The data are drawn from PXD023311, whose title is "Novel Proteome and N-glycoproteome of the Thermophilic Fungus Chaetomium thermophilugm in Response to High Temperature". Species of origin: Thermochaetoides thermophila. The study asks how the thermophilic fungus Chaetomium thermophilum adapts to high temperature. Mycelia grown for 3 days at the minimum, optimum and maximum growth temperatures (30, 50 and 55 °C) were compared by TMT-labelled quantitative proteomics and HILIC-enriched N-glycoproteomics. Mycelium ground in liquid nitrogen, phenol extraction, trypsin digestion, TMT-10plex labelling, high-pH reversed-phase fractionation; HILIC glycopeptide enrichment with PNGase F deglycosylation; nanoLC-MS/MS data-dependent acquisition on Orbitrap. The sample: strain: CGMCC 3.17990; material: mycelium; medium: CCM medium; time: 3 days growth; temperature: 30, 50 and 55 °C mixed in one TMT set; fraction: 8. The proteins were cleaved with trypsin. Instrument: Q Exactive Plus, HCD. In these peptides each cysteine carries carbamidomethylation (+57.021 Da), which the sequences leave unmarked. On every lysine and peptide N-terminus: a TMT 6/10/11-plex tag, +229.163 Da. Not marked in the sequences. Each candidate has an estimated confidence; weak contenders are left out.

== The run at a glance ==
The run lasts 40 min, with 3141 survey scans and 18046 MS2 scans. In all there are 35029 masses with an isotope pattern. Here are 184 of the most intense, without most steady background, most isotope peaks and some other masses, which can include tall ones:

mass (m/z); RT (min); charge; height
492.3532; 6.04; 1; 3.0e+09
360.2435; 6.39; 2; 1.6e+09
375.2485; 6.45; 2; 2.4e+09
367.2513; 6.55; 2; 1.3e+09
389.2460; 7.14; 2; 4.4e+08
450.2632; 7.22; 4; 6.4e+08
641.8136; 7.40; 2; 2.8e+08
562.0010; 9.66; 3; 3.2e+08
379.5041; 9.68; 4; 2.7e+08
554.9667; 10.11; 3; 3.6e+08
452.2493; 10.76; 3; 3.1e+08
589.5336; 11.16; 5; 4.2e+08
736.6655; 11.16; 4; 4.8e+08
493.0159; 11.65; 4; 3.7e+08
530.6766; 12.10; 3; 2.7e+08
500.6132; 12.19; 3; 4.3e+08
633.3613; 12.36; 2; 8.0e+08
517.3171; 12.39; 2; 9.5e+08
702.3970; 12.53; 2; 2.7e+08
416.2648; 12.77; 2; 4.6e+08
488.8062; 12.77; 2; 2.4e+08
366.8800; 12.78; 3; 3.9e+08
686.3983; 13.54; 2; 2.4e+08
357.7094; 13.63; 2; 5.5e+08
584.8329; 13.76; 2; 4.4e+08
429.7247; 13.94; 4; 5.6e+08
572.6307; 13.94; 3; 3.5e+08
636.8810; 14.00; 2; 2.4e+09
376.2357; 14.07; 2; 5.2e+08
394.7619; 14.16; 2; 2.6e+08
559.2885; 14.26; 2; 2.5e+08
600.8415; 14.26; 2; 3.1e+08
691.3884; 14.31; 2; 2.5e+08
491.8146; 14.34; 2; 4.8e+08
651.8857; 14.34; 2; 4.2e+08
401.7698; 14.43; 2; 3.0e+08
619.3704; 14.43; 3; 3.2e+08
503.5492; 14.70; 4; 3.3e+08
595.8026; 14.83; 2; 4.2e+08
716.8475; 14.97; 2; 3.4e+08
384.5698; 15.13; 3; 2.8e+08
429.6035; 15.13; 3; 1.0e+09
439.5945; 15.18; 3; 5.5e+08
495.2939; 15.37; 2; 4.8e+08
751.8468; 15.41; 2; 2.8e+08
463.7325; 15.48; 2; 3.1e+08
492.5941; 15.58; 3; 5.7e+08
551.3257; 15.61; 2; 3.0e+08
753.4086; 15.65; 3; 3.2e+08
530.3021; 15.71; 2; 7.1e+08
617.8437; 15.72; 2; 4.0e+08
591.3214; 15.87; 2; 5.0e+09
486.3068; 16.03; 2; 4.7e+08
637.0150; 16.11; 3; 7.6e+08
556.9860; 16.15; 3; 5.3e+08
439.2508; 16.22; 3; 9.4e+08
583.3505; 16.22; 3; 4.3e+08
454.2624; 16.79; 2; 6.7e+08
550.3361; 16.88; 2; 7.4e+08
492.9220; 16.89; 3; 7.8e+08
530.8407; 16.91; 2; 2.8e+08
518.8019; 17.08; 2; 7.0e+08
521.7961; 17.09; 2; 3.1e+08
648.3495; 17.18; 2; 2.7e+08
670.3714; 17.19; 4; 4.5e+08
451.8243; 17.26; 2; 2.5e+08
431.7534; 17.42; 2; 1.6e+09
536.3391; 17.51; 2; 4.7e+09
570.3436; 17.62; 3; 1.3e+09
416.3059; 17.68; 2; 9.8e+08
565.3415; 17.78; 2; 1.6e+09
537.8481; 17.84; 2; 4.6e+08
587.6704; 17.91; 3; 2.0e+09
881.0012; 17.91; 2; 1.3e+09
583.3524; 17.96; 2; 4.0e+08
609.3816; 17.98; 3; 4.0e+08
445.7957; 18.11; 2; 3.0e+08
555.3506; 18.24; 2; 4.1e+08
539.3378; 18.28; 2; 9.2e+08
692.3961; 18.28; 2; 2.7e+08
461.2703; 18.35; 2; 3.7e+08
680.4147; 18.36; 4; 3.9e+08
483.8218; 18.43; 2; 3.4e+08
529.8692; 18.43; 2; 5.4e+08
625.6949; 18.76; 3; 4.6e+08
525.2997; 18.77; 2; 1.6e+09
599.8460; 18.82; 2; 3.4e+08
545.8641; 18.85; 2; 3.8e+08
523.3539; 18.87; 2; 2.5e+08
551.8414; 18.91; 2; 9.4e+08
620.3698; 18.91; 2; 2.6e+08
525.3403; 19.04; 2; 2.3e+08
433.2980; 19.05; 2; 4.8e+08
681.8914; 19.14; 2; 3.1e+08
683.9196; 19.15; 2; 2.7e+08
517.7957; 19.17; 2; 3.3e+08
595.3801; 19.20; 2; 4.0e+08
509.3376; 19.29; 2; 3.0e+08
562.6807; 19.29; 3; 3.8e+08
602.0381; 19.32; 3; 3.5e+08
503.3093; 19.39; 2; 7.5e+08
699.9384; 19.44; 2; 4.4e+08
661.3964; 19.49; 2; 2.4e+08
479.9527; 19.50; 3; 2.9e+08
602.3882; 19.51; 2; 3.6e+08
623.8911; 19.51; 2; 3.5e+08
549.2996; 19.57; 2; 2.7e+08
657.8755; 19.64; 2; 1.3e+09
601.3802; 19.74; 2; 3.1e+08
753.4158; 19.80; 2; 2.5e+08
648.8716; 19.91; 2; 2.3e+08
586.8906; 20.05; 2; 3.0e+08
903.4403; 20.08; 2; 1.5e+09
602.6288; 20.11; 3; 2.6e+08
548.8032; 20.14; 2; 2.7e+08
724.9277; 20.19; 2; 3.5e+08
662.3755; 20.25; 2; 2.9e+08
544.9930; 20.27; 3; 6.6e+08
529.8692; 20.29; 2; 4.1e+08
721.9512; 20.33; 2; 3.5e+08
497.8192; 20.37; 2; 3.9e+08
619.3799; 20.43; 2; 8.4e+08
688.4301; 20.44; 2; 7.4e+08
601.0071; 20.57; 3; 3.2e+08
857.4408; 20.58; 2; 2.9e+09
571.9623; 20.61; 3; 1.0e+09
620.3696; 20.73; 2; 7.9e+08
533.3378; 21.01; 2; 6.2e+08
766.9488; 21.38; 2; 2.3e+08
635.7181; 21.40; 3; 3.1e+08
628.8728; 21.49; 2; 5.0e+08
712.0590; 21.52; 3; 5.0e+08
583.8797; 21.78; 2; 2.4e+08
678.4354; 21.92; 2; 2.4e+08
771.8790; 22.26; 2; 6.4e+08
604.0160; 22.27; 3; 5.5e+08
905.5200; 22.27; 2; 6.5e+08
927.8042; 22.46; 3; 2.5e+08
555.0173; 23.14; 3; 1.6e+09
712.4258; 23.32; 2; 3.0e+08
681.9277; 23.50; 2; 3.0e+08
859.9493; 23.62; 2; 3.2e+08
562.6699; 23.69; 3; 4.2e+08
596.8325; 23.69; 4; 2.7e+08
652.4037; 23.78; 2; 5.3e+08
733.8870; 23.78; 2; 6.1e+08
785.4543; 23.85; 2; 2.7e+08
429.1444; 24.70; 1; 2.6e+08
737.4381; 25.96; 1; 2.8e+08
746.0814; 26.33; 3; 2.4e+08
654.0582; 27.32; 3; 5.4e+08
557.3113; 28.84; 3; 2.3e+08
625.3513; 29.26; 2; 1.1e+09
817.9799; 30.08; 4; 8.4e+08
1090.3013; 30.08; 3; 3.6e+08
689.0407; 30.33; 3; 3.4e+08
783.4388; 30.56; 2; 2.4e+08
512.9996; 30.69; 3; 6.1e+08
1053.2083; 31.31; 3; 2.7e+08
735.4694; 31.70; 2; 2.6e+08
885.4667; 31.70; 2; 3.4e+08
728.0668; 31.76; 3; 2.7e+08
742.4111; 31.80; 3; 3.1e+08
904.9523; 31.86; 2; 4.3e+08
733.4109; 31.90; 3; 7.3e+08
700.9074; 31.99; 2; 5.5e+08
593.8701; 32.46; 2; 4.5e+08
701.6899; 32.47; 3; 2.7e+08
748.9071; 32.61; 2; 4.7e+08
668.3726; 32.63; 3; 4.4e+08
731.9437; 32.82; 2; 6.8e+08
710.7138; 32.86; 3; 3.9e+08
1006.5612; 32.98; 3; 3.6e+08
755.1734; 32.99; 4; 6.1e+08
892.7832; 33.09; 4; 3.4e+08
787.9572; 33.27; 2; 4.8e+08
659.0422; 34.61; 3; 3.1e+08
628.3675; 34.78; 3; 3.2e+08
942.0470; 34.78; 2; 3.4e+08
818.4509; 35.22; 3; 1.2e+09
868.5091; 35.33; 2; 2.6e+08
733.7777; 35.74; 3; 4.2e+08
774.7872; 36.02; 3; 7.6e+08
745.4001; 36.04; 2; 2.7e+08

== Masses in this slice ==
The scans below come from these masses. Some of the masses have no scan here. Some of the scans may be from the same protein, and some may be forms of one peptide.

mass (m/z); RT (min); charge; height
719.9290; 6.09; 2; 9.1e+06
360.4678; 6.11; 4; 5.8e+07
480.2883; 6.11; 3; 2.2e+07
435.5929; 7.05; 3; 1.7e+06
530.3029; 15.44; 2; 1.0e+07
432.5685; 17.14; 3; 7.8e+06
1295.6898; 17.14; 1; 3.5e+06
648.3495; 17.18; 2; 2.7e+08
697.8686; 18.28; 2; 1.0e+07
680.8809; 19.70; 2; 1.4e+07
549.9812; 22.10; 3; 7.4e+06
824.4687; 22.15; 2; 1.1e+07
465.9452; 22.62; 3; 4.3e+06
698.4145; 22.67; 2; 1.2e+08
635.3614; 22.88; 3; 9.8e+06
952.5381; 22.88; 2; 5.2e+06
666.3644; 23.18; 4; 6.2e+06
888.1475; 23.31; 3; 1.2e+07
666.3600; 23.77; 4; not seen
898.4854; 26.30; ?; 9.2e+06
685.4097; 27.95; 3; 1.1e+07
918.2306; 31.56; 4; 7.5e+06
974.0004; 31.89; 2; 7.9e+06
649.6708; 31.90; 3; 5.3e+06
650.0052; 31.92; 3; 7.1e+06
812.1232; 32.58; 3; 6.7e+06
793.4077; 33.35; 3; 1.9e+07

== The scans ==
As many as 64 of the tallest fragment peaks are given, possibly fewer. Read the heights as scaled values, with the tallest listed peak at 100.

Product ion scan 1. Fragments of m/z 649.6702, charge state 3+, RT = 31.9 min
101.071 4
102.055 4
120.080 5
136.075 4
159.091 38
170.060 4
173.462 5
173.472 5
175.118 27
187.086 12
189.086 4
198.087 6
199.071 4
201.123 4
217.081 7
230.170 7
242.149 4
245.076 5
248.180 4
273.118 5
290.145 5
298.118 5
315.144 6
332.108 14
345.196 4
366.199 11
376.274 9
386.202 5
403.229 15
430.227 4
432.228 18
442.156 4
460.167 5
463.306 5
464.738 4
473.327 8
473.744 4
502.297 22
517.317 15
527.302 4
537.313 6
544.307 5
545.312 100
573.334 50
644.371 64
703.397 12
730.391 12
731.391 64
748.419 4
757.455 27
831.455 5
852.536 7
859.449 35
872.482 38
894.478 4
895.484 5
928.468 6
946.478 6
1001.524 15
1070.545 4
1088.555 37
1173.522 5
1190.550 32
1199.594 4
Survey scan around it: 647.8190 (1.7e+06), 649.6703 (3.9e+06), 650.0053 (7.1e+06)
ID: DSLWQSEDLAAVIDR, 0.99
Protein: Fatty acid synthase subunit beta (CTHT_0037750, G0S867, Chaetomium thermophilum)
Fragment ions:
175.118 y1
290.145 y2
403.229 y3
502.297 y4
573.334 y5
644.371 y6
757.455 y7
872.482 y8
1001.524 y9
1088.555 y10
345.196 b1
432.228 b2
545.312 b3
731.391 b4
859.449 b5
946.478 b6
1190.550 b8
273.118 y2-NH3
386.202 y3-NH3
1070.545 y10-H2O
1199.594 y11-NH3
527.302 b3-H2O
928.468 b6-H2O
1173.522 b8-NH3
517.317 a3
703.397 a4
831.455 a5
189.086 internal SE-CO
199.071 internal SE-H2O
201.123 internal SL
217.081 internal SE
242.149 internal AAV
245.076 internal ED
315.144 internal WQ
332.108 internal SED
460.167 internal QSED
101.071 Q immonium
102.055 E immonium
159.091 W immonium
230.170 whole tag

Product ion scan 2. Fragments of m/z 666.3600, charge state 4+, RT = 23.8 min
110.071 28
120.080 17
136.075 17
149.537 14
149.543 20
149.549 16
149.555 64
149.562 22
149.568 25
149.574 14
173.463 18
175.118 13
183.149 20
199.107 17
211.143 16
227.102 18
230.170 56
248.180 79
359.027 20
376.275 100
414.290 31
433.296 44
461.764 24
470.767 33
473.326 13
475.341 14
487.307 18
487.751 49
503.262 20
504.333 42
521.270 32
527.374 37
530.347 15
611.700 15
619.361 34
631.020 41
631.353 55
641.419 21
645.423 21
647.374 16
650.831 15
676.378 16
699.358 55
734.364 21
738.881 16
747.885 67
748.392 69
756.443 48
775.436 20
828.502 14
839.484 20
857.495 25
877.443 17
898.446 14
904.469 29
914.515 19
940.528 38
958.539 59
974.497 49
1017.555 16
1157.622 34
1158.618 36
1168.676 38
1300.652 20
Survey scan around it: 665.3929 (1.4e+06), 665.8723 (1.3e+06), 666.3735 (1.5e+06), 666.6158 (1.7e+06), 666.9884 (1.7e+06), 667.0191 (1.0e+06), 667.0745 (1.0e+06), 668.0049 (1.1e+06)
ID: AILNDTTPLPPPGATPEEDQK, 0.99
Protein: Acetyltransferase-like protein (CTHT_0049340, G0SB91, Chaetomium thermophilum)
Fragment ions:
376.275 y1
504.333 y2
619.361 y3
877.443 y5
974.497 y6
487.751 y6²⁺
1300.652 y10
650.831 y10²⁺
699.358 y11²⁺
747.885 y12²⁺
414.290 b2
527.374 b3
641.419 b4
756.443 b5
857.495 b6
958.539 b7
1168.676 b9
487.307 y2-NH3
738.881 y12-H2O²⁺
839.484 b6-H2O
940.528 b7-H2O
183.149 internal PL-CO
199.107 internal TP
211.143 internal PL
227.102 internal PE
521.270 internal PPPGAT
230.170 whole tag
748.392 y12²⁺ isotope

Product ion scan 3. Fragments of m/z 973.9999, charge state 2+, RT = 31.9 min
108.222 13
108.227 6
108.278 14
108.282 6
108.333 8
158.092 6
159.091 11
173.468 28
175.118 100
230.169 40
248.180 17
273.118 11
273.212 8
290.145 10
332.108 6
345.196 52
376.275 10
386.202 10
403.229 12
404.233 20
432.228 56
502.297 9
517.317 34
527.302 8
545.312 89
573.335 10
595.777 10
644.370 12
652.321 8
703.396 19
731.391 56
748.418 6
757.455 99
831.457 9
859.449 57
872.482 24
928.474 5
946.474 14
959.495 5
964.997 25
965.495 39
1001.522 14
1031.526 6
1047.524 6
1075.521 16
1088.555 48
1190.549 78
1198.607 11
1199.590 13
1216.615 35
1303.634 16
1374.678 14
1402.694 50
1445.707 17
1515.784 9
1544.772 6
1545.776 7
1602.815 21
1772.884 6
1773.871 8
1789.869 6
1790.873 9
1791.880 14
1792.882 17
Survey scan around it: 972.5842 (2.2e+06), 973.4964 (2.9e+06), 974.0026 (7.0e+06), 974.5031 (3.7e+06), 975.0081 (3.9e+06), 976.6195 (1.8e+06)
The same neutral mass as scan 1, at another charge and at about the same time. Shared peaks include scan 1's y3, y4, y5, y6, y7, y8, y9 and y10.
ID: DSLWQSEDLAAVIDR, 0.99
Protein: Fatty acid synthase subunit beta (CTHT_0037750, G0S867, Chaetomium thermophilum)
Fragment ions:
175.118 y1
290.145 y2
403.229 y3
502.297 y4
573.335 y5
644.370 y6
757.455 y7
872.482 y8
1001.522 y9
1088.555 y10
1216.615 y11
1402.694 y12
1515.784 y13
1602.815 y14
345.196 b1
432.228 b2
545.312 b3
731.391 b4
859.449 b5
946.474 b6
1075.521 b7
1190.549 b8
1303.634 b9
1374.678 b10
1445.707 b11
1544.772 b12
1772.884 b14
158.092 y1-NH3
273.118 y2-NH3
386.202 y3-NH3
1198.607 y11-H2O
1199.590 y11-NH3
527.302 b3-H2O
928.474 b6-H2O
404.233 a2
517.317 a3
703.396 a4
831.457 a5
1047.524 a7
964.997 precursor-H2O²⁺
965.495 precursor-NH3²⁺
332.108 internal SED
159.091 W immonium
230.169 whole tag
1545.776 b12 isotope

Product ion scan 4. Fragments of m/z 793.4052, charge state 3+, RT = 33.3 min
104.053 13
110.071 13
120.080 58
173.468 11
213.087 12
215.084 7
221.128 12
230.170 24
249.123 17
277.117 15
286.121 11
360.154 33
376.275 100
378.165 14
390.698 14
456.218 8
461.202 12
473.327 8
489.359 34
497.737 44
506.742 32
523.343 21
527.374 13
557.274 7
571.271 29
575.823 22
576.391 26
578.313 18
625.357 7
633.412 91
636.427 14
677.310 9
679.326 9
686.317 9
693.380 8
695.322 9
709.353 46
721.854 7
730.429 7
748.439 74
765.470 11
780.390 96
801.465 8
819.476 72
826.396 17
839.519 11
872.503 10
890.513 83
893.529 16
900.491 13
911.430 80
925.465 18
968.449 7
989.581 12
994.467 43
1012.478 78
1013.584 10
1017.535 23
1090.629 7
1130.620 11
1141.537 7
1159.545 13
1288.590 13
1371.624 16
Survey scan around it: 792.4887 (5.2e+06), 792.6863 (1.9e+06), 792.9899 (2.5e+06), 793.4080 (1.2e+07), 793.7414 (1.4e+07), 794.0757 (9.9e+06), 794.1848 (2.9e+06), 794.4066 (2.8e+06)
ID: ANYMAMTFETVAADGSIK, 0.99
Protein: Fatty acid synthase subunit beta (CTHT_0037750, G0S867, Chaetomium thermophilum)
Fragment ions:
376.275 y1
489.359 y2
576.391 y3
633.412 y4
748.439 y5
819.476 y6
890.513 y7
989.581 y8
1090.629 y9
578.313 b3
709.353 b4
780.390 b5
911.430 b6
1012.478 b7
1159.545 b8
1288.590 b9
730.429 y5-H2O
801.465 y6-H2O
872.503 y7-H2O
994.467 b7-H2O
1141.537 b8-H2O
1371.624 b10-H2O
221.128 internal TF-CO
249.123 internal TF
277.117 internal FE
360.154 internal TFE-H2O
378.165 internal TFE
104.053 M immonium
120.080 F immonium
230.170 whole tag
Likely interfering peptide: ASVAAVGDLHVLPFAEDLGLR/3 at m/z 793.78, with b8 900.491, b9 1013.584, y9 1017.535, y10 1130.620

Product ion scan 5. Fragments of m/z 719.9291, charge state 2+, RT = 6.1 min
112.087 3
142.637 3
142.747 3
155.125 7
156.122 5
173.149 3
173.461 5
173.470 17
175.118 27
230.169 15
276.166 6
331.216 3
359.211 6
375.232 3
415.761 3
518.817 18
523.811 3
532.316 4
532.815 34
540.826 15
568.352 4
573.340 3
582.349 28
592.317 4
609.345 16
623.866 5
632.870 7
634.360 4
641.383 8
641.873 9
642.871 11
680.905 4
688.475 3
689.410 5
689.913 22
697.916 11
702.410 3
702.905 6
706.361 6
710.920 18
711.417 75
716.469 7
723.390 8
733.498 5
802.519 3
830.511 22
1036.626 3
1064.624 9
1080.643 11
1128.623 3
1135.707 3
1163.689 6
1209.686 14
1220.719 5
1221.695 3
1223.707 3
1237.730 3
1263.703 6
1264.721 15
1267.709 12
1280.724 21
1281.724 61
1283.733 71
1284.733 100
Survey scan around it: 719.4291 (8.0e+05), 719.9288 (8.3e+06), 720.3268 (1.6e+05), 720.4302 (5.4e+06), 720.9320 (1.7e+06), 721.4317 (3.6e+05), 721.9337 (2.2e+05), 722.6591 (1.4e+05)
ID: EKNPHVTR, 0.99
Protein: Elongation factor 1-gamma-like protein (CTHT_0067860, G0SGX0, Chaetomium thermophilum)
Fragment ions:
175.118 y1
276.166 y2
375.232 y3
609.345 y5
723.390 y6
1080.643 y7
540.826 y7²⁺
359.211 b1
716.469 b2
830.511 b3
1064.624 b5
532.815 b5²⁺
1163.689 b6
582.349 b6²⁺
632.870 b7²⁺
592.317 y5-NH3
706.361 y6-NH3
532.316 y7-NH3²⁺
523.811 b5-H2O²⁺
573.340 b6-H2O²⁺
623.866 b7-H2O²⁺
331.216 a1
688.475 a2
802.519 a3
1036.626 a5
710.920 precursor-H2O²⁺
711.417 precursor-NH3²⁺
112.087 R-NH3 immonium
230.169 whole tag

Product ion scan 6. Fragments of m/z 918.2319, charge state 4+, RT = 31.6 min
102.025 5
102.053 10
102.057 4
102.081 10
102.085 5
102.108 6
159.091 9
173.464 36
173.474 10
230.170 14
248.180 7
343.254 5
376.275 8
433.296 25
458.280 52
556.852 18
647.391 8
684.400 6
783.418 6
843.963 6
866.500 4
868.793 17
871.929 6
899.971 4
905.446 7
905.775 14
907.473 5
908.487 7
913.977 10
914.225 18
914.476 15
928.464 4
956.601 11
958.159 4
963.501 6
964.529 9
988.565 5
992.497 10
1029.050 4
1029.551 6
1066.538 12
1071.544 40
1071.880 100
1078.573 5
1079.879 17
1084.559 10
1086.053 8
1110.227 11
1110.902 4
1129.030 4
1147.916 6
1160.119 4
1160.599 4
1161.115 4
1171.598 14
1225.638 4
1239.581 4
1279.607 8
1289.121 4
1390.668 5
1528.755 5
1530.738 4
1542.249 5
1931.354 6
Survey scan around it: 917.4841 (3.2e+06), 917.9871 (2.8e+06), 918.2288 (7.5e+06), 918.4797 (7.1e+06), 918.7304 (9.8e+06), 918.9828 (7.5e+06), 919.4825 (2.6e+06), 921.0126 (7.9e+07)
ID: LDPNNPADREYVELQWSWDRPLVVDGK, 0.99
Protein: Elongation factor 1-gamma-like protein (CTHT_0067860, G0SGX0, Chaetomium thermophilum)
Fragment ions:
376.275 y1
433.296 y2
647.391 y4
956.601 y7
556.852 y8²⁺
843.963 y12²⁺
964.529 y14²⁺
1029.050 y15²⁺
1160.119 y17²⁺
868.793 y19³⁺
1071.544 y25³⁺
343.254 b1
458.280 b2
783.418 b5
1066.538 b8
871.929 b13²⁺
928.464 b14²⁺
992.497 b15²⁺
1279.607 b19²⁺
905.446 b20³⁺
1079.879 b25³⁺
913.977 precursor-NH3⁴⁺
159.091 W immonium
230.170 whole tag
905.775 b20³⁺ isotope
914.225 precursor-NH3⁴⁺ isotope
914.476 precursor-NH3⁴⁺ 2nd isotope
1029.551 y15²⁺ isotope
1071.880 y25³⁺ isotope

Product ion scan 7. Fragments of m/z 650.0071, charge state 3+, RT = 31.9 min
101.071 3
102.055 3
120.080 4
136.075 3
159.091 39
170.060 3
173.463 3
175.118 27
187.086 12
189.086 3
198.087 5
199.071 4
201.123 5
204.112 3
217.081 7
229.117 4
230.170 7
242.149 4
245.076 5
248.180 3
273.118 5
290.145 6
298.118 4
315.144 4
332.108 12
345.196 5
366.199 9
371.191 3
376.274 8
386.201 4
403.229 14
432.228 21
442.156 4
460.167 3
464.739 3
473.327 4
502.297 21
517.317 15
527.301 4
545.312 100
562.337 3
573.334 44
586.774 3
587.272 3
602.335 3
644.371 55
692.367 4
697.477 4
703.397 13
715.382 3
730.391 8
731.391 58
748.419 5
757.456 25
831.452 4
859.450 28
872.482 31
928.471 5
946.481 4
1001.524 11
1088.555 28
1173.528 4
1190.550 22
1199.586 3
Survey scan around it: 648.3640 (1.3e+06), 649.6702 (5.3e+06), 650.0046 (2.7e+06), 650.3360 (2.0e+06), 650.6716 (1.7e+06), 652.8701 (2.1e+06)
ID: DSLWQSEDLAAVIDR as its M+1 isotope, 0.99
Protein: Fatty acid synthase subunit beta (CTHT_0037750, G0S867, Chaetomium thermophilum)
Fragment ions:
175.118 y1
290.145 y2
403.229 y3
502.297 y4
573.334 y5
644.371 y6
757.456 y7
872.482 y8
1001.524 y9
1088.555 y10
345.196 b1
432.228 b2
545.312 b3
731.391 b4
859.450 b5
946.481 b6
1190.550 b8
273.118 y2-NH3
386.201 y3-NH3
1199.586 y11-NH3
527.301 b3-H2O
928.471 b6-H2O
1173.528 b8-NH3
517.317 a3
703.397 a4
831.452 a5
189.086 internal SE-CO
199.071 internal SE-H2O
201.123 internal SL
217.081 internal SE
229.117 internal DL
242.149 internal AAV
245.076 internal ED
315.144 internal WQ
332.108 internal SED
371.191 internal DLAA
460.167 internal QSED
101.071 Q immonium
102.055 E immonium
159.091 W immonium
230.170 whole tag

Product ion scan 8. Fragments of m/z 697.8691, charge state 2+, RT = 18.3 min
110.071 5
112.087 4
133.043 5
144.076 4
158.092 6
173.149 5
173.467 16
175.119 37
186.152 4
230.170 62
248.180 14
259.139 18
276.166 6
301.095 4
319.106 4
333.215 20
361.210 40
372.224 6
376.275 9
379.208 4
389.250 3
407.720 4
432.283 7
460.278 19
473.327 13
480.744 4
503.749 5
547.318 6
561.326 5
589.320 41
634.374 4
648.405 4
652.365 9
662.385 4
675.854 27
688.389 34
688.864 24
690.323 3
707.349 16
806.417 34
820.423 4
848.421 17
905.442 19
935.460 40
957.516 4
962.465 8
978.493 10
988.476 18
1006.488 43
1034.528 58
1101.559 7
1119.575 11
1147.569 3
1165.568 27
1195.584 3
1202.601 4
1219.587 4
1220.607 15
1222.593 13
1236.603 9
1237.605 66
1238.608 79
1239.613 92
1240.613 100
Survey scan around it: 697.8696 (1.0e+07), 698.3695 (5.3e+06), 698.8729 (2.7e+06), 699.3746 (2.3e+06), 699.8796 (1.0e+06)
ID: MVEVCGTITR, 0.99
Protein: Fatty acid synthase subunit beta (CTHT_0037750, G0S867, Chaetomium thermophilum)
Fragment ions:
175.119 y1
276.166 y2
389.250 y3
547.318 y5
707.349 y6
806.417 y7
935.460 y8
1034.528 y9
361.210 b1
460.278 b2
589.320 b3
688.389 b4
848.421 b5
905.442 b6
1006.488 b7
1119.575 b8
158.092 y1-NH3
259.139 y2-NH3
372.224 y3-NH3
690.323 y6-NH3
988.476 b7-H2O
1101.559 b8-H2O
1202.601 b9-H2O
333.215 a1
432.283 a2
561.326 a3
820.423 a5
978.493 a7
688.864 precursor-H2O²⁺
301.095 internal CGT-H2O
319.106 internal CGT
112.087 R-NH3 immonium
133.043 C(cam) immonium
230.170 whole tag

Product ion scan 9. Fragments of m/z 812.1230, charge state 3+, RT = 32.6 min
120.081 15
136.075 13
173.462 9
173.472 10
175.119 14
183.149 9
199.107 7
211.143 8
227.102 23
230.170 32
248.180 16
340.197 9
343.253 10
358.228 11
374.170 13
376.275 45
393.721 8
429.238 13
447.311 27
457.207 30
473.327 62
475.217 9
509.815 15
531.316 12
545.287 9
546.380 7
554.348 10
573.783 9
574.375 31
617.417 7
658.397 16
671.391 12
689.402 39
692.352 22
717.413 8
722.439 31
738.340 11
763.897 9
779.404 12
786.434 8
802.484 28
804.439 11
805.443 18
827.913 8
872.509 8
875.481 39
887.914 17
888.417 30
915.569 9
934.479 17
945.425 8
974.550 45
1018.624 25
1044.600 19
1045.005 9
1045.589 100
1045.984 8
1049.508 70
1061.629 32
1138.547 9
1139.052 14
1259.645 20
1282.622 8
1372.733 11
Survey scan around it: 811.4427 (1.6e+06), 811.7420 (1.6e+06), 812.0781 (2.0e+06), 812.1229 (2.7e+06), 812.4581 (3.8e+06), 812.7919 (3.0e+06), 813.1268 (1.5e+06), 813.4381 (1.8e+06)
ID: QPVYSAVAPEFTLLDTPK, 0.99
Protein: Elongation factor 1-gamma-like protein (CTHT_0067860, G0SGX0, Chaetomium thermophilum)
Fragment ions:
376.275 y1
473.327 y2
574.375 y3
689.402 y4
802.484 y5
915.569 y6
358.228 b1
554.348 b3
717.413 b4
804.439 b5
875.481 b6
974.550 b7
1045.589 b8
671.391 y4-H2O
786.434 b5-H2O
199.107 internal TP
227.102 internal PE
374.170 internal PEF
475.217 internal PEFT
120.081 F immonium
136.075 Y immonium
230.170 whole tag

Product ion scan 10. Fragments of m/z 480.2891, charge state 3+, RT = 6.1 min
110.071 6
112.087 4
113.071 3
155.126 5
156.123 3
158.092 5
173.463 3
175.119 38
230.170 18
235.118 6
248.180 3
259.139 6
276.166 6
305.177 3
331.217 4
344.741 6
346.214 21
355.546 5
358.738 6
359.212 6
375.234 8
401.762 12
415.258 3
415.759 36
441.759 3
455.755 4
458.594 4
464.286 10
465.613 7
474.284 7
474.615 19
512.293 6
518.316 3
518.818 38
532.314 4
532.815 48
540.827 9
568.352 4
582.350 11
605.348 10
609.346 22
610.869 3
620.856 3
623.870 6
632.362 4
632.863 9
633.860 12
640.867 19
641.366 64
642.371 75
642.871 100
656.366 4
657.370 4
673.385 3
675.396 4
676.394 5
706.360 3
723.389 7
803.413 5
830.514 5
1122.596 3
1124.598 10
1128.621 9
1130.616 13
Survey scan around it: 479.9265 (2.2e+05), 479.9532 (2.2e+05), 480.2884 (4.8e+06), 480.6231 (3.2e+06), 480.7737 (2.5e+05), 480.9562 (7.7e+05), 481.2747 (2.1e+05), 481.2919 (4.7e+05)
Same neutral mass as scan 5, in a different charge state and at about the same time. Recurring here: scan 5's b5²⁺, b6²⁺, y1, y2, y3, y5, y6 and y7²⁺.
ID: EKNPHVTR, 0.99
Protein: Elongation factor 1-gamma-like protein (CTHT_0067860, G0SGX0, Chaetomium thermophilum)
Fragment ions:
175.119 y1
276.166 y2
375.234 y3
512.293 y4
609.346 y5
305.177 y5²⁺
723.389 y6
540.827 y7²⁺
359.212 b1
358.738 b2²⁺
830.514 b3
415.759 b3²⁺
464.286 b4²⁺
532.815 b5²⁺
582.350 b6²⁺
158.092 y1-NH3
259.139 y2-NH3
706.360 y6-NH3
532.314 y7-NH3²⁺
623.870 b7-H2O²⁺
331.217 a1
474.284 precursor-H2O³⁺
474.615 precursor-NH3³⁺
110.071 H immonium
112.087 R-NH3 immonium
230.170 whole tag

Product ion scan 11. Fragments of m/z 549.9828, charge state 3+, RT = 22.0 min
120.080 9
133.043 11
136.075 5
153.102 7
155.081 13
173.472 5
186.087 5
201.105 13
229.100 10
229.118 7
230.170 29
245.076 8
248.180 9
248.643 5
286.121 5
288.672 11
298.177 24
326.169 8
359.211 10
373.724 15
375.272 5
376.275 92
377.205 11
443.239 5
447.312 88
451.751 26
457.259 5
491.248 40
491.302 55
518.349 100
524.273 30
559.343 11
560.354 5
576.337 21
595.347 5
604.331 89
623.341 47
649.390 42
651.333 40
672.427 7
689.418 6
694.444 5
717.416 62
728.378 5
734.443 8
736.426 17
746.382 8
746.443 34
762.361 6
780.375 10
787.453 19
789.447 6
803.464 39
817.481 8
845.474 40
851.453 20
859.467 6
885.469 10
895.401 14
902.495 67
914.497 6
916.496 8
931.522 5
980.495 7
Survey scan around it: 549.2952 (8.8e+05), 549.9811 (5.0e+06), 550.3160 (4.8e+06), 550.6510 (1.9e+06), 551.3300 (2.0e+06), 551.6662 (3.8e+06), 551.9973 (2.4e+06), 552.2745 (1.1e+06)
ID: TCILQGPMAAK, 0.99
Protein: Fatty acid synthase subunit beta (CTHT_0037750, G0S867, Chaetomium thermophilum)
Fragment ions:
376.275 y1
447.312 y2
518.349 y3
649.390 y4
746.443 y5
373.724 y5²⁺
803.464 y6
931.522 y7
491.248 b2
604.331 b3
717.416 b4
845.474 b5
902.495 b6
914.497 y7-NH3
885.469 b6-NH3
576.337 a3
689.418 a4
817.481 a5
155.081 internal GP
186.087 internal QG
201.105 internal PM-CO
229.100 internal PM
286.121 internal GPM
133.043 C(cam) immonium
230.170 whole tag

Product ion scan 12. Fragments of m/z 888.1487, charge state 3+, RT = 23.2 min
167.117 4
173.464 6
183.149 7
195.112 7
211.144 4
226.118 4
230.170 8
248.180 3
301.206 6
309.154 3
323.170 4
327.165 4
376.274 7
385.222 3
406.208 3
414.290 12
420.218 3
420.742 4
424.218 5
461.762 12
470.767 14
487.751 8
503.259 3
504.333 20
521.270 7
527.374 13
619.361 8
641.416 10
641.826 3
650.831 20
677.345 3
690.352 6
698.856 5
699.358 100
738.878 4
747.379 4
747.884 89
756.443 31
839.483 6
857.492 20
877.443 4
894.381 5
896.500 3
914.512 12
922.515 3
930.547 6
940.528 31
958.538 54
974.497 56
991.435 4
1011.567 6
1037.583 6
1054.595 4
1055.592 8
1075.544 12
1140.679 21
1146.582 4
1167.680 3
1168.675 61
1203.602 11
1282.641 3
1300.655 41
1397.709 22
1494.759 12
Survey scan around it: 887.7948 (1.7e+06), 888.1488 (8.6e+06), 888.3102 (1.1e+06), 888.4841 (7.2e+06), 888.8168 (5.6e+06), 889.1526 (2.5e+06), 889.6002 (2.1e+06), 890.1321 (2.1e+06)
Same neutral mass as scan 2, at another charge. Recurring here: that scan's y3, y5, y6, y6²⁺, y10, y10²⁺, y11²⁺ and y12²⁺.
ID: AILNDTTPLPPPGATPEEDQK, 0.99
Protein: Acetyltransferase-like protein (CTHT_0049340, G0SB91, Chaetomium thermophilum)
Fragment ions:
376.274 y1
504.333 y2
619.361 y3
877.443 y5
974.497 y6
487.751 y6²⁺
1075.544 y7
1146.582 y8
1203.602 y9
1300.655 y10
650.831 y10²⁺
1397.709 y11
699.358 y11²⁺
1494.759 y12
747.884 y12²⁺
301.206 b1
414.290 b2
527.374 b3
641.416 b4
756.443 b5
857.492 b6
958.538 b7
1055.592 b8
1168.675 b9
1282.641 y10-H2O
641.826 y10-H2O²⁺
690.352 y11-H2O²⁺
738.878 y12-H2O²⁺
839.483 b6-H2O
940.528 b7-H2O
1037.583 b8-H2O
930.547 a7
1140.679 a9
167.117 internal PP-CO
183.149 internal PL-CO
195.112 internal PP
211.144 internal PL
226.118 internal PGA
323.170 internal PPGA
327.165 internal PGAT
424.218 internal PPGAT
521.270 internal PPPGAT
230.170 whole tag

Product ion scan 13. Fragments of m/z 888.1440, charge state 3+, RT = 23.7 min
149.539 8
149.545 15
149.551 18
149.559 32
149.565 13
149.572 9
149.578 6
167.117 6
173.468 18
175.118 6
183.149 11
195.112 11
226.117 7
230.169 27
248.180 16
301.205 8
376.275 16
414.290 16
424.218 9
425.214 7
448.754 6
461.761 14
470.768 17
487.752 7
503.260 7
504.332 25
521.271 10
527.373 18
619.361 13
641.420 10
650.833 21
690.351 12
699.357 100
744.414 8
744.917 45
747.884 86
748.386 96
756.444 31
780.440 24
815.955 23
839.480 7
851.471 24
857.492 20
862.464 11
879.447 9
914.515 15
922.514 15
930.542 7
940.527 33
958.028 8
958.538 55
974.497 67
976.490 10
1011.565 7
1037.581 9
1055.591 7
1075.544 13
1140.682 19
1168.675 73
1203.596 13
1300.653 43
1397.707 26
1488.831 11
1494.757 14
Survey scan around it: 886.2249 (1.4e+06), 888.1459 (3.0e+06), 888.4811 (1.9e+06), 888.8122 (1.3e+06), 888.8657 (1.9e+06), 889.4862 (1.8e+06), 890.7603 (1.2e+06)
Same neutral mass as scan 2, in a different charge state and at about the same time. The peaks in common include scan 2's y2, y3, y6, y6²⁺, y10, y10²⁺, y11²⁺ and y12²⁺.
ID: AILNDTTPLPPPGATPEEDQK, 0.99
Protein: Acetyltransferase-like protein (CTHT_0049340, G0SB91, Chaetomium thermophilum)
Fragment ions:
376.275 y1
504.332 y2
619.361 y3
974.497 y6
487.752 y6²⁺
1075.544 y7
1203.596 y9
1300.653 y10
650.833 y10²⁺
1397.707 y11
699.357 y11²⁺
1494.757 y12
747.884 y12²⁺
301.205 b1
414.290 b2
527.373 b3
641.420 b4
756.444 b5
857.492 b6
958.538 b7
1055.591 b8
1168.675 b9
690.351 y11-H2O²⁺
839.480 b6-H2O
940.527 b7-H2O
1037.581 b8-H2O
930.542 a7
1140.682 a9
167.117 internal PP-CO
195.112 internal PP
226.117 internal PGA
424.218 internal PPGAT
521.271 internal PPPGAT
230.169 whole tag
748.386 y12²⁺ isotope

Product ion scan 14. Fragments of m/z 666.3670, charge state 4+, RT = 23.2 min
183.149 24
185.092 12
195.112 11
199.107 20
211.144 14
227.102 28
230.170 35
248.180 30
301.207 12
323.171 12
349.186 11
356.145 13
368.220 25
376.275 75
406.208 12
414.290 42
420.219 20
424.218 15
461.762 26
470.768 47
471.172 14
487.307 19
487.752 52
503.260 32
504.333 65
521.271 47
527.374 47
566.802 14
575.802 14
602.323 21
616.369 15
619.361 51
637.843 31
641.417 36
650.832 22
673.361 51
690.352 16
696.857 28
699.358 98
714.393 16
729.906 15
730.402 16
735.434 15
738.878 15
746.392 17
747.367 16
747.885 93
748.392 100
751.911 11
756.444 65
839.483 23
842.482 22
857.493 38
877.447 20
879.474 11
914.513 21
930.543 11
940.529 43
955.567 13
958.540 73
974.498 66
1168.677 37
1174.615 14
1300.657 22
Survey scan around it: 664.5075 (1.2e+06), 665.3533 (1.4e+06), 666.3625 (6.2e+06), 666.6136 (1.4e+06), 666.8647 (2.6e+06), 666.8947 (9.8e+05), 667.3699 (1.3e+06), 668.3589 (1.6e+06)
The same neutral mass as scan 12, at another charge and at about the same time. Recurring here: scan 12's y3, y5, y6, y6²⁺, y10, y10²⁺, y11²⁺ and y12²⁺.
ID: AILNDTTPLPPPGATPEEDQK, 0.90
Protein: Acetyltransferase-like protein (CTHT_0049340, G0SB91, Chaetomium thermophilum)
Fragment ions:
376.275 y1
504.333 y2
619.361 y3
877.447 y5
974.498 y6
487.752 y6²⁺
1300.657 y10
650.832 y10²⁺
699.358 y11²⁺
747.885 y12²⁺
301.207 b1
414.290 b2
527.374 b3
641.417 b4
756.444 b5
857.493 b6
958.540 b7
1168.677 b9
487.307 y2-NH3
690.352 y11-H2O²⁺
738.878 y12-H2O²⁺
839.483 b6-H2O
940.529 b7-H2O
930.543 a7
183.149 internal PL-CO
195.112 internal PP
199.107 internal TP
211.144 internal PL
227.102 internal PE
323.171 internal PPGA
349.186 internal PPPG
356.145 internal PEE
424.218 internal PPGAT
471.172 internal PEED
521.271 internal PPPGAT
230.170 whole tag
748.392 y12²⁺ isotope

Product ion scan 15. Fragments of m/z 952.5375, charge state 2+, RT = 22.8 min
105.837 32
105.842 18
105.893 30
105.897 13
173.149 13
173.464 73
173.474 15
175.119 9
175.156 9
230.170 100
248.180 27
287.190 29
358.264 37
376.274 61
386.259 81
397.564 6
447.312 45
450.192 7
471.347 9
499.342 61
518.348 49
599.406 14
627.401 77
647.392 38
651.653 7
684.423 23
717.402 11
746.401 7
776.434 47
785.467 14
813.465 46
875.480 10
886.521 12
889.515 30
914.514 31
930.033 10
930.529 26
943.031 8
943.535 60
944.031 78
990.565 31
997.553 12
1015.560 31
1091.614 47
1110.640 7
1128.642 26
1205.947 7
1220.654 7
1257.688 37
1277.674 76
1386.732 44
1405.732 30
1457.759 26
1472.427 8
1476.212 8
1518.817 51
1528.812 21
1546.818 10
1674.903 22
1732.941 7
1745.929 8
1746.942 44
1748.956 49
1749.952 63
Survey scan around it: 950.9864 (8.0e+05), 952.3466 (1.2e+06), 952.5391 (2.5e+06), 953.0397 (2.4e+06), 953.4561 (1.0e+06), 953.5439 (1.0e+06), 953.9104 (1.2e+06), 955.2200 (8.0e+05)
ID: GVLQGETTLEEAAK, 0.99
Protein: Protein HIR (CTHT_0040880, G0SA37, Chaetomium thermophilum)
Fragment ions:
376.274 y1
447.312 y2
518.348 y3
647.392 y4
776.434 y5
889.515 y6
990.565 y7
1091.614 y8
1220.654 y9
1277.674 y10
1405.732 y11
1518.817 y12
287.190 b1
386.259 b2
499.342 b3
627.401 b4
684.423 b5
813.465 b6
914.514 b7
1015.560 b8
1128.642 b9
1257.688 b10
1386.732 b11
1457.759 b12
1528.812 b13
997.553 b8-H2O
1110.640 b9-H2O
358.264 a2
471.347 a3
599.406 a4
785.467 a6
886.521 a7
943.535 precursor-H2O²⁺
944.031 precursor-NH3²⁺
230.170 whole tag

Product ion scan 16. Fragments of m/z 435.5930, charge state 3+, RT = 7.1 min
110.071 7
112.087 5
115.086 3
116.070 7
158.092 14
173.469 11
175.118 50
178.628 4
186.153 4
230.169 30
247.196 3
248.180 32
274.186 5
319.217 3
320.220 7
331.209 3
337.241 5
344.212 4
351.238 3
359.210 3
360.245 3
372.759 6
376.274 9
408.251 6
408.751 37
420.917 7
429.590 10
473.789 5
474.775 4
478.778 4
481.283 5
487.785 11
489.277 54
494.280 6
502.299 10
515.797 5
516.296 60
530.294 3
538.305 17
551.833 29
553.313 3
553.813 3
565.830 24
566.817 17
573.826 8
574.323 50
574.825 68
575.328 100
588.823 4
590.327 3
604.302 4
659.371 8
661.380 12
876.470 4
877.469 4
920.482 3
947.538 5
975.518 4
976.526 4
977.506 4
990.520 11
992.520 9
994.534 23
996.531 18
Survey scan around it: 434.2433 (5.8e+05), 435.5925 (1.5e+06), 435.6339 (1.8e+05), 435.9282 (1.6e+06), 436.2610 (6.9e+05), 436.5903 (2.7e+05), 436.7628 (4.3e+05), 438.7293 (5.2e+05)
ID: NKDGTGVR, 0.99
Protein: Fatty acid synthase subunit beta (CTHT_0037750, G0S867, Chaetomium thermophilum)
Fragment ions:
175.118 y1
274.186 y2
331.209 y3
489.277 y5
604.302 y6
481.283 y7²⁺
344.212 b1
351.238 b2²⁺
408.751 b3²⁺
487.785 b5²⁺
516.296 b6²⁺
565.830 b7²⁺
158.092 y1-NH3
478.778 b5-H2O²⁺
429.590 precursor-H2O³⁺
112.087 R-NH3 immonium
230.169 whole tag

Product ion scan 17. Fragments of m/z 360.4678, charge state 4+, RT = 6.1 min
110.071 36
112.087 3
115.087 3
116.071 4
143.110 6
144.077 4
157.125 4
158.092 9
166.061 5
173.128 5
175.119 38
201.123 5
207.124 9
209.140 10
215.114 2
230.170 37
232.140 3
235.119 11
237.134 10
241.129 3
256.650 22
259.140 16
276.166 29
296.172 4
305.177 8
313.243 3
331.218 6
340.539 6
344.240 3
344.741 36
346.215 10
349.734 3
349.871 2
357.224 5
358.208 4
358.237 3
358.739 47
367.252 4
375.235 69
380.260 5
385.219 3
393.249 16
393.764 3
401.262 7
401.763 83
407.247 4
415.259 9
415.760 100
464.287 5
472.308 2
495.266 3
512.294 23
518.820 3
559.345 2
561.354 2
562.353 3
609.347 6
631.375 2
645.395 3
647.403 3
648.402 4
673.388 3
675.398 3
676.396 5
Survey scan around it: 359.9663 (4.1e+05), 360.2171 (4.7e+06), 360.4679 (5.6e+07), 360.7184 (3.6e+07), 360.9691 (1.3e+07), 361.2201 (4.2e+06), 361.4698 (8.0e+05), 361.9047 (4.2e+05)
The same neutral mass as scan 5, at another charge and at about the same time. Shared peaks include scan 5's y1, y2, y3 and y5.
ID: EKNPHVTR, 0.99
Protein: Elongation factor 1-gamma-like protein (CTHT_0067860, G0SGX0, Chaetomium thermophilum)
Fragment ions:
175.119 y1
276.166 y2
375.235 y3
512.294 y4
256.650 y4²⁺
609.347 y5
305.177 y5²⁺
358.739 b2²⁺
415.760 b3²⁺
464.287 b4²⁺
158.092 y1-NH3
259.140 y2-NH3
357.224 y3-H2O
358.208 y3-NH3
495.266 y4-NH3
296.172 y5-H2O²⁺
349.734 b2-H2O²⁺
407.247 b3-NH3²⁺
331.218 a1
173.128 internal VT-CO
201.123 internal VT
207.124 internal PH-CO
209.140 internal HV-CO
235.119 internal PH
237.134 internal HV
472.308 internal KN
110.071 H immonium
112.087 R-NH3 immonium
230.170 whole tag

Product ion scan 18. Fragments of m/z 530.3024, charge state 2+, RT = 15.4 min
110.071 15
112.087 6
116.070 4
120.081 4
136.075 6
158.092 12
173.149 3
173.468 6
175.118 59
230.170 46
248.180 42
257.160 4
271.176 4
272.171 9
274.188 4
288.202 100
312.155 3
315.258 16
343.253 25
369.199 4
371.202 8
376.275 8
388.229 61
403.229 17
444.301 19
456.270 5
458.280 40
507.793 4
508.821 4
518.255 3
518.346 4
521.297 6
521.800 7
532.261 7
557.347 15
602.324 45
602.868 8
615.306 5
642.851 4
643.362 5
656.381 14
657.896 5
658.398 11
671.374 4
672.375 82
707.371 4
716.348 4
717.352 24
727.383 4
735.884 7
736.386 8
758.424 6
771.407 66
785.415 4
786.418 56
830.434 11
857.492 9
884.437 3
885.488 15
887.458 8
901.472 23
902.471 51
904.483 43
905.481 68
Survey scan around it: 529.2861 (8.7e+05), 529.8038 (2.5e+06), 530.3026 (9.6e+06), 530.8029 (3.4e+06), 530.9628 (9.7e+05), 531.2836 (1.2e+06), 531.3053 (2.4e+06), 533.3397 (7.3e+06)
ID: IDVDNVR, 0.99
Protein: Thioredoxin domain-containing protein (CTHT_0072080, G0SFT6, Chaetomium thermophilum)
Fragment ions:
175.118 y1
274.188 y2
388.229 y3
602.324 y5
717.352 y6
343.253 b1
458.280 b2
557.347 b3
672.375 b4
786.418 b5
885.488 b6
158.092 y1-NH3
257.160 y2-NH3
371.202 y3-NH3
315.258 a1
758.424 a5
857.492 a6
521.297 precursor-H2O²⁺
112.087 R-NH3 immonium
230.170 whole tag
521.800 precursor-H2O²⁺ isotope

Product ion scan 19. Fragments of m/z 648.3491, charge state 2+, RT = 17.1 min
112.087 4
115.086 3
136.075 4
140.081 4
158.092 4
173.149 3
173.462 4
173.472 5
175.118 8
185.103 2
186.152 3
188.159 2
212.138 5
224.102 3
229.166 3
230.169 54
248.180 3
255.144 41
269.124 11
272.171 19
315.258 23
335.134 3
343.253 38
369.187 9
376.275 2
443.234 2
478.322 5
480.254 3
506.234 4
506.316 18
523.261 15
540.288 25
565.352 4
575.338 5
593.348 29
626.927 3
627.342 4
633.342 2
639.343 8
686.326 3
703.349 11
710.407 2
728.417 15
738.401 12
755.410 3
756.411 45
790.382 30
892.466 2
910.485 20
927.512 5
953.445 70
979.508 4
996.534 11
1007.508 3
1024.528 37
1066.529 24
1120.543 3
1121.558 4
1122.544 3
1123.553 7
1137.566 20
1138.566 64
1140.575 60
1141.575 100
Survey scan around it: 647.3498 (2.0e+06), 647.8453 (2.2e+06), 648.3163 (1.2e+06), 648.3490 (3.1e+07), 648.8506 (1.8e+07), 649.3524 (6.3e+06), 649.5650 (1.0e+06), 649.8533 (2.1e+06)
ID: LYSYPGNPR, 0.99
Protein: Elongation factor 1-gamma-like protein (CTHT_0067860, G0SGX0, Chaetomium thermophilum)
Fragment ions:
175.118 y1
272.171 y2
443.234 y4
540.288 y5
703.349 y6
790.382 y7
953.445 y8
343.253 b1
506.316 b2
593.348 b3
756.411 b4
910.485 b6
1024.528 b7
158.092 y1-NH3
255.144 y2-NH3
369.187 y3-NH3
523.261 y5-NH3
686.326 y6-NH3
575.338 b3-H2O
738.401 b4-H2O
892.466 b6-H2O
1007.508 b7-NH3
315.258 a1
478.322 a2
565.352 a3
728.417 a4
996.534 a7
639.343 precursor-H2O²⁺
269.124 internal PGN
112.087 R-NH3 immonium
136.075 Y immonium
230.169 whole tag

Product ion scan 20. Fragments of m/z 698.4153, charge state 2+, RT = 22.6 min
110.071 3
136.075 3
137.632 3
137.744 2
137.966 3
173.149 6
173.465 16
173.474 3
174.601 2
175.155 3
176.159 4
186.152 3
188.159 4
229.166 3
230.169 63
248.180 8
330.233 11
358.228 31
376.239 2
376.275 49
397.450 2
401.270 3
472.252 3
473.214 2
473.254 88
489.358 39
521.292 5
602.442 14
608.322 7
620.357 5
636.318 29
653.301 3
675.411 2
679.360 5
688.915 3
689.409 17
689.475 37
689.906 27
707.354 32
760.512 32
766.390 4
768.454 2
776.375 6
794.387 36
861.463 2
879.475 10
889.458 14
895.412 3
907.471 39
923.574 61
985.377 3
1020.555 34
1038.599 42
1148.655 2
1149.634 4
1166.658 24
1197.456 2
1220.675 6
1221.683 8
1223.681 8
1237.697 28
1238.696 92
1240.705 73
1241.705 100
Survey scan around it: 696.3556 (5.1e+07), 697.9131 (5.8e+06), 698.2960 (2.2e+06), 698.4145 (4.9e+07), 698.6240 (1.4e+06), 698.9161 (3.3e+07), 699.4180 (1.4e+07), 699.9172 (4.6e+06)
ID: QDYASILK, 0.99
Protein: Elongation factor 1-gamma-like protein (CTHT_0067860, G0SGX0, Chaetomium thermophilum)
Fragment ions:
376.275 y1
489.358 y2
602.442 y3
689.475 y4
760.512 y5
923.574 y6
1038.599 y7
358.228 b1
473.254 b2
636.318 b3
707.354 b4
794.387 b5
907.471 b6
1020.555 b7
776.375 b5-H2O
889.458 b6-H2O
330.233 a1
608.322 a3
679.360 a4
766.390 a5
879.475 a6
689.409 precursor-H2O²⁺
689.906 precursor-NH3²⁺
136.075 Y immonium
230.169 whole tag

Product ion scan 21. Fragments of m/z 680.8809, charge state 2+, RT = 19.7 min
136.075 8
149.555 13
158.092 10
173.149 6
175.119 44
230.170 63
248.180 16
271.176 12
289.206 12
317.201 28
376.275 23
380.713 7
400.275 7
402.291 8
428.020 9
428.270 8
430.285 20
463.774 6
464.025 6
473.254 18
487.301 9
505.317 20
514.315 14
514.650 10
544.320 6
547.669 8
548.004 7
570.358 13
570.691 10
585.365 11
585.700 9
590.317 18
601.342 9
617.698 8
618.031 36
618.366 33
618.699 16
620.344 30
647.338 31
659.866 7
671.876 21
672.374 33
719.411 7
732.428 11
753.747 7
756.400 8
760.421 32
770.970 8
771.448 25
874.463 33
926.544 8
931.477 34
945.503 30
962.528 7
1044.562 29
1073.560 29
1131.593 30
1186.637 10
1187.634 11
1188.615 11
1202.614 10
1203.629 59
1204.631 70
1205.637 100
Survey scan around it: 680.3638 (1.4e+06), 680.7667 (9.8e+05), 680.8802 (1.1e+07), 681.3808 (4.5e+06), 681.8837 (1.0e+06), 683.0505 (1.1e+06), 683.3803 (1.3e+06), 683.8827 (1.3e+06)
ID: SLCGLNAQLR, 0.99
Protein: Fatty acid synthase subunit beta (CTHT_0037750, G0S867, Chaetomium thermophilum)
Fragment ions:
175.119 y1
487.301 y4
601.342 y5
771.448 y7
931.477 y8
1044.562 y9
317.201 b1
430.285 b2
590.317 b3
647.338 b4
760.421 b5
874.463 b6
945.503 b7
1073.560 b8
1186.637 b9
158.092 y1-NH3
271.176 y2-NH3
289.206 a1
402.291 a2
732.428 a5
671.876 precursor-H2O²⁺
672.374 precursor-NH3²⁺
230.170 whole tag
1187.634 b9 isotope

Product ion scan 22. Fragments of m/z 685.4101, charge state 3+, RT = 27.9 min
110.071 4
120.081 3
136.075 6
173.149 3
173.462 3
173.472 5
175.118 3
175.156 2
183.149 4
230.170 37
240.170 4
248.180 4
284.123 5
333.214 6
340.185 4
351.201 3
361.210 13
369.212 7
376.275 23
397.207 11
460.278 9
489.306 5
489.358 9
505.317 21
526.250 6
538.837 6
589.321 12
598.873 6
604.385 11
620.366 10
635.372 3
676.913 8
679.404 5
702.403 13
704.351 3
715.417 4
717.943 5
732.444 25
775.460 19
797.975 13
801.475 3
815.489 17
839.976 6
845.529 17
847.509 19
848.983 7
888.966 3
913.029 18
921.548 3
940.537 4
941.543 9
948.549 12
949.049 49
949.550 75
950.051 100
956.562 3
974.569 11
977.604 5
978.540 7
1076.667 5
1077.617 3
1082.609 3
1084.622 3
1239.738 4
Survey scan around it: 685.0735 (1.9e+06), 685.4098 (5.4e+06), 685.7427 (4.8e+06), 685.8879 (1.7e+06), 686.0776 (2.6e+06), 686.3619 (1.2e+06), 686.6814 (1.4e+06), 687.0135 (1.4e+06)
ID: MVELLYVKDEK, 0.99
Protein: Fatty acid synthase subunit beta (CTHT_0037750, G0S867, Chaetomium thermophilum)
Fragment ions:
376.275 y1
505.317 y2
977.604 y4
489.306 y4²⁺
1076.667 y5
538.837 y5²⁺
1239.738 y6
620.366 y6²⁺
676.913 y7²⁺
797.975 y9²⁺
847.509 y10²⁺
361.210 b1
460.278 b2
589.321 b3
702.403 b4
815.489 b5
1077.617 b7
717.943 b8²⁺
775.460 b9²⁺
839.976 b10²⁺
333.214 a1
679.404 precursor-H2O³⁺
136.075 Y immonium
230.170 whole tag

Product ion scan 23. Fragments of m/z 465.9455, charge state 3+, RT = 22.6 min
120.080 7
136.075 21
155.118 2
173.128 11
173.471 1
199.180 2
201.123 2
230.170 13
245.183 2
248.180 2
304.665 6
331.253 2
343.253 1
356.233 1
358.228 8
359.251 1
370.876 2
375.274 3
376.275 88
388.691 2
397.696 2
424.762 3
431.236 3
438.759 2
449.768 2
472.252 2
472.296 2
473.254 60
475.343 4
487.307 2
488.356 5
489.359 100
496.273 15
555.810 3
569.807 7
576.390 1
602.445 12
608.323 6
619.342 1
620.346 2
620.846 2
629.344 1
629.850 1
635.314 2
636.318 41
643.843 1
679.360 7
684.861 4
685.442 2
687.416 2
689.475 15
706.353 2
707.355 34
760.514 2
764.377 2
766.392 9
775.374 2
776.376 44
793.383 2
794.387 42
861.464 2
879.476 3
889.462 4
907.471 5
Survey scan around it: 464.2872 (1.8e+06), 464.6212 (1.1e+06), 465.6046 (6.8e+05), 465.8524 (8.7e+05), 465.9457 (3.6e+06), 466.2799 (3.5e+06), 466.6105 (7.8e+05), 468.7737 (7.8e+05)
The same neutral mass as scan 20, in a different charge state and at about the same time. Shared peaks include that scan's b4, b5, b6, y1, y2, y3, y4 and y5.
ID: QDYASILK, 0.99
Protein: Elongation factor 1-gamma-like protein (CTHT_0067860, G0SGX0, Chaetomium thermophilum)
Fragment ions:
376.275 y1
489.359 y2
245.183 y2²⁺
602.445 y3
689.475 y4
760.514 y5
358.228 b1
473.254 b2
636.318 b3
707.355 b4
794.387 b5
907.471 b6
359.251 y1-NH3
776.376 b5-H2O
889.462 b6-H2O
608.323 a3
679.360 a4
766.392 a5
879.476 a6
173.128 internal SI-CO
201.123 internal SI
136.075 Y immonium
230.170 whole tag

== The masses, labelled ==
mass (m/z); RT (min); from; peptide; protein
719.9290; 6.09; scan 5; EKNPHVTR; Elongation factor 1-gamma-like protein (G0SGX0)
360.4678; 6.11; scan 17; EKNPHVTR; Elongation factor 1-gamma-like protein (G0SGX0)
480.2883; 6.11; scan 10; EKNPHVTR; Elongation factor 1-gamma-like protein (G0SGX0)
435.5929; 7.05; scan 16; NKDGTGVR; Fatty acid synthase subunit beta (G0S867)
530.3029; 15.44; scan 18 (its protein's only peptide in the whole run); IDVDNVR; Thioredoxin domain-containing protein (G0SFT6) (rests on one peptide)
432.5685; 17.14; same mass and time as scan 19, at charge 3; LYSYPGNPR; Elongation factor 1-gamma-like protein (G0SGX0)
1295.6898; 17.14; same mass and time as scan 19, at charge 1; LYSYPGNPR; Elongation factor 1-gamma-like protein (G0SGX0)
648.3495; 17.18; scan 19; LYSYPGNPR; Elongation factor 1-gamma-like protein (G0SGX0)
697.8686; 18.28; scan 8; MVEVCGTITR; Fatty acid synthase subunit beta (G0S867)
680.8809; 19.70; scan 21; SLCGLNAQLR; Fatty acid synthase subunit beta (G0S867)
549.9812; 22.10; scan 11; TCILQGPMAAK; Fatty acid synthase subunit beta (G0S867)
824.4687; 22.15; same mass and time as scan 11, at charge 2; TCILQGPMAAK; Fatty acid synthase subunit beta (G0S867)
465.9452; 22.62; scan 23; QDYASILK; Elongation factor 1-gamma-like protein (G0SGX0)
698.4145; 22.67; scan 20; QDYASILK; Elongation factor 1-gamma-like protein (G0SGX0)
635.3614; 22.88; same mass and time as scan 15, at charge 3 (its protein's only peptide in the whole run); GVLQGETTLEEAAK; Protein HIR (G0SA37) (rests on one peptide)
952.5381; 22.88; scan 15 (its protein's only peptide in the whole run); GVLQGETTLEEAAK; Protein HIR (G0SA37) (rests on one peptide)
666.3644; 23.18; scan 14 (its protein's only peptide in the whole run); AILNDTTPLPPPGATPEEDQK; Acetyltransferase-like protein (G0SB91) (rests on one peptide)
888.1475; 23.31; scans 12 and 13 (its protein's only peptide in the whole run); AILNDTTPLPPPGATPEEDQK; Acetyltransferase-like protein (G0SB91) (rests on one peptide)
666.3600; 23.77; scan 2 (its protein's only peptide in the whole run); AILNDTTPLPPPGATPEEDQK; Acetyltransferase-like protein (G0SB91) (rests on one peptide)
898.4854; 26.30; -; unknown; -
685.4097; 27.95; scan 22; MVELLYVKDEK; Fatty acid synthase subunit beta (G0S867)
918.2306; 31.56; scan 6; LDPNNPADREYVELQWSWDRPLVVDGK; Elongation factor 1-gamma-like protein (G0SGX0)
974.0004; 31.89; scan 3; DSLWQSEDLAAVIDR; Fatty acid synthase subunit beta (G0S867)
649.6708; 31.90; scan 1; DSLWQSEDLAAVIDR; Fatty acid synthase subunit beta (G0S867)
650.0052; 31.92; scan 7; DSLWQSEDLAAVIDR as its M+1 isotope; Fatty acid synthase subunit beta (G0S867)
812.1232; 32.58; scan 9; QPVYSAVAPEFTLLDTPK; Elongation factor 1-gamma-like protein (G0SGX0)
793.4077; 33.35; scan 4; ANYMAMTFETVAADGSIK; Fatty acid synthase subunit beta (G0S867)

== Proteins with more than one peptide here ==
- Scans 1, 3, 4, 7, 8, 11, 16, 21 and 22: 7 peptides of Fatty acid synthase subunit beta (CTHT_0037750, G0S867, Chaetomium thermophilum). These scans cover residues 397-406, 531-538, 939-949, 1046-1060, 1065-1075, 1413-1422 and 1762-1779 of its 2122 residues.
- Scans 5, 6, 9, 10, 17, 19, 20 and 23: 5 peptides of Elongation factor 1-gamma-like protein (CTHT_0067860, G0SGX0, Chaetomium thermophilum). These scans cover residues 6-14, 88-95, 180-187, 195-212 and 376-402 of its 413 residues.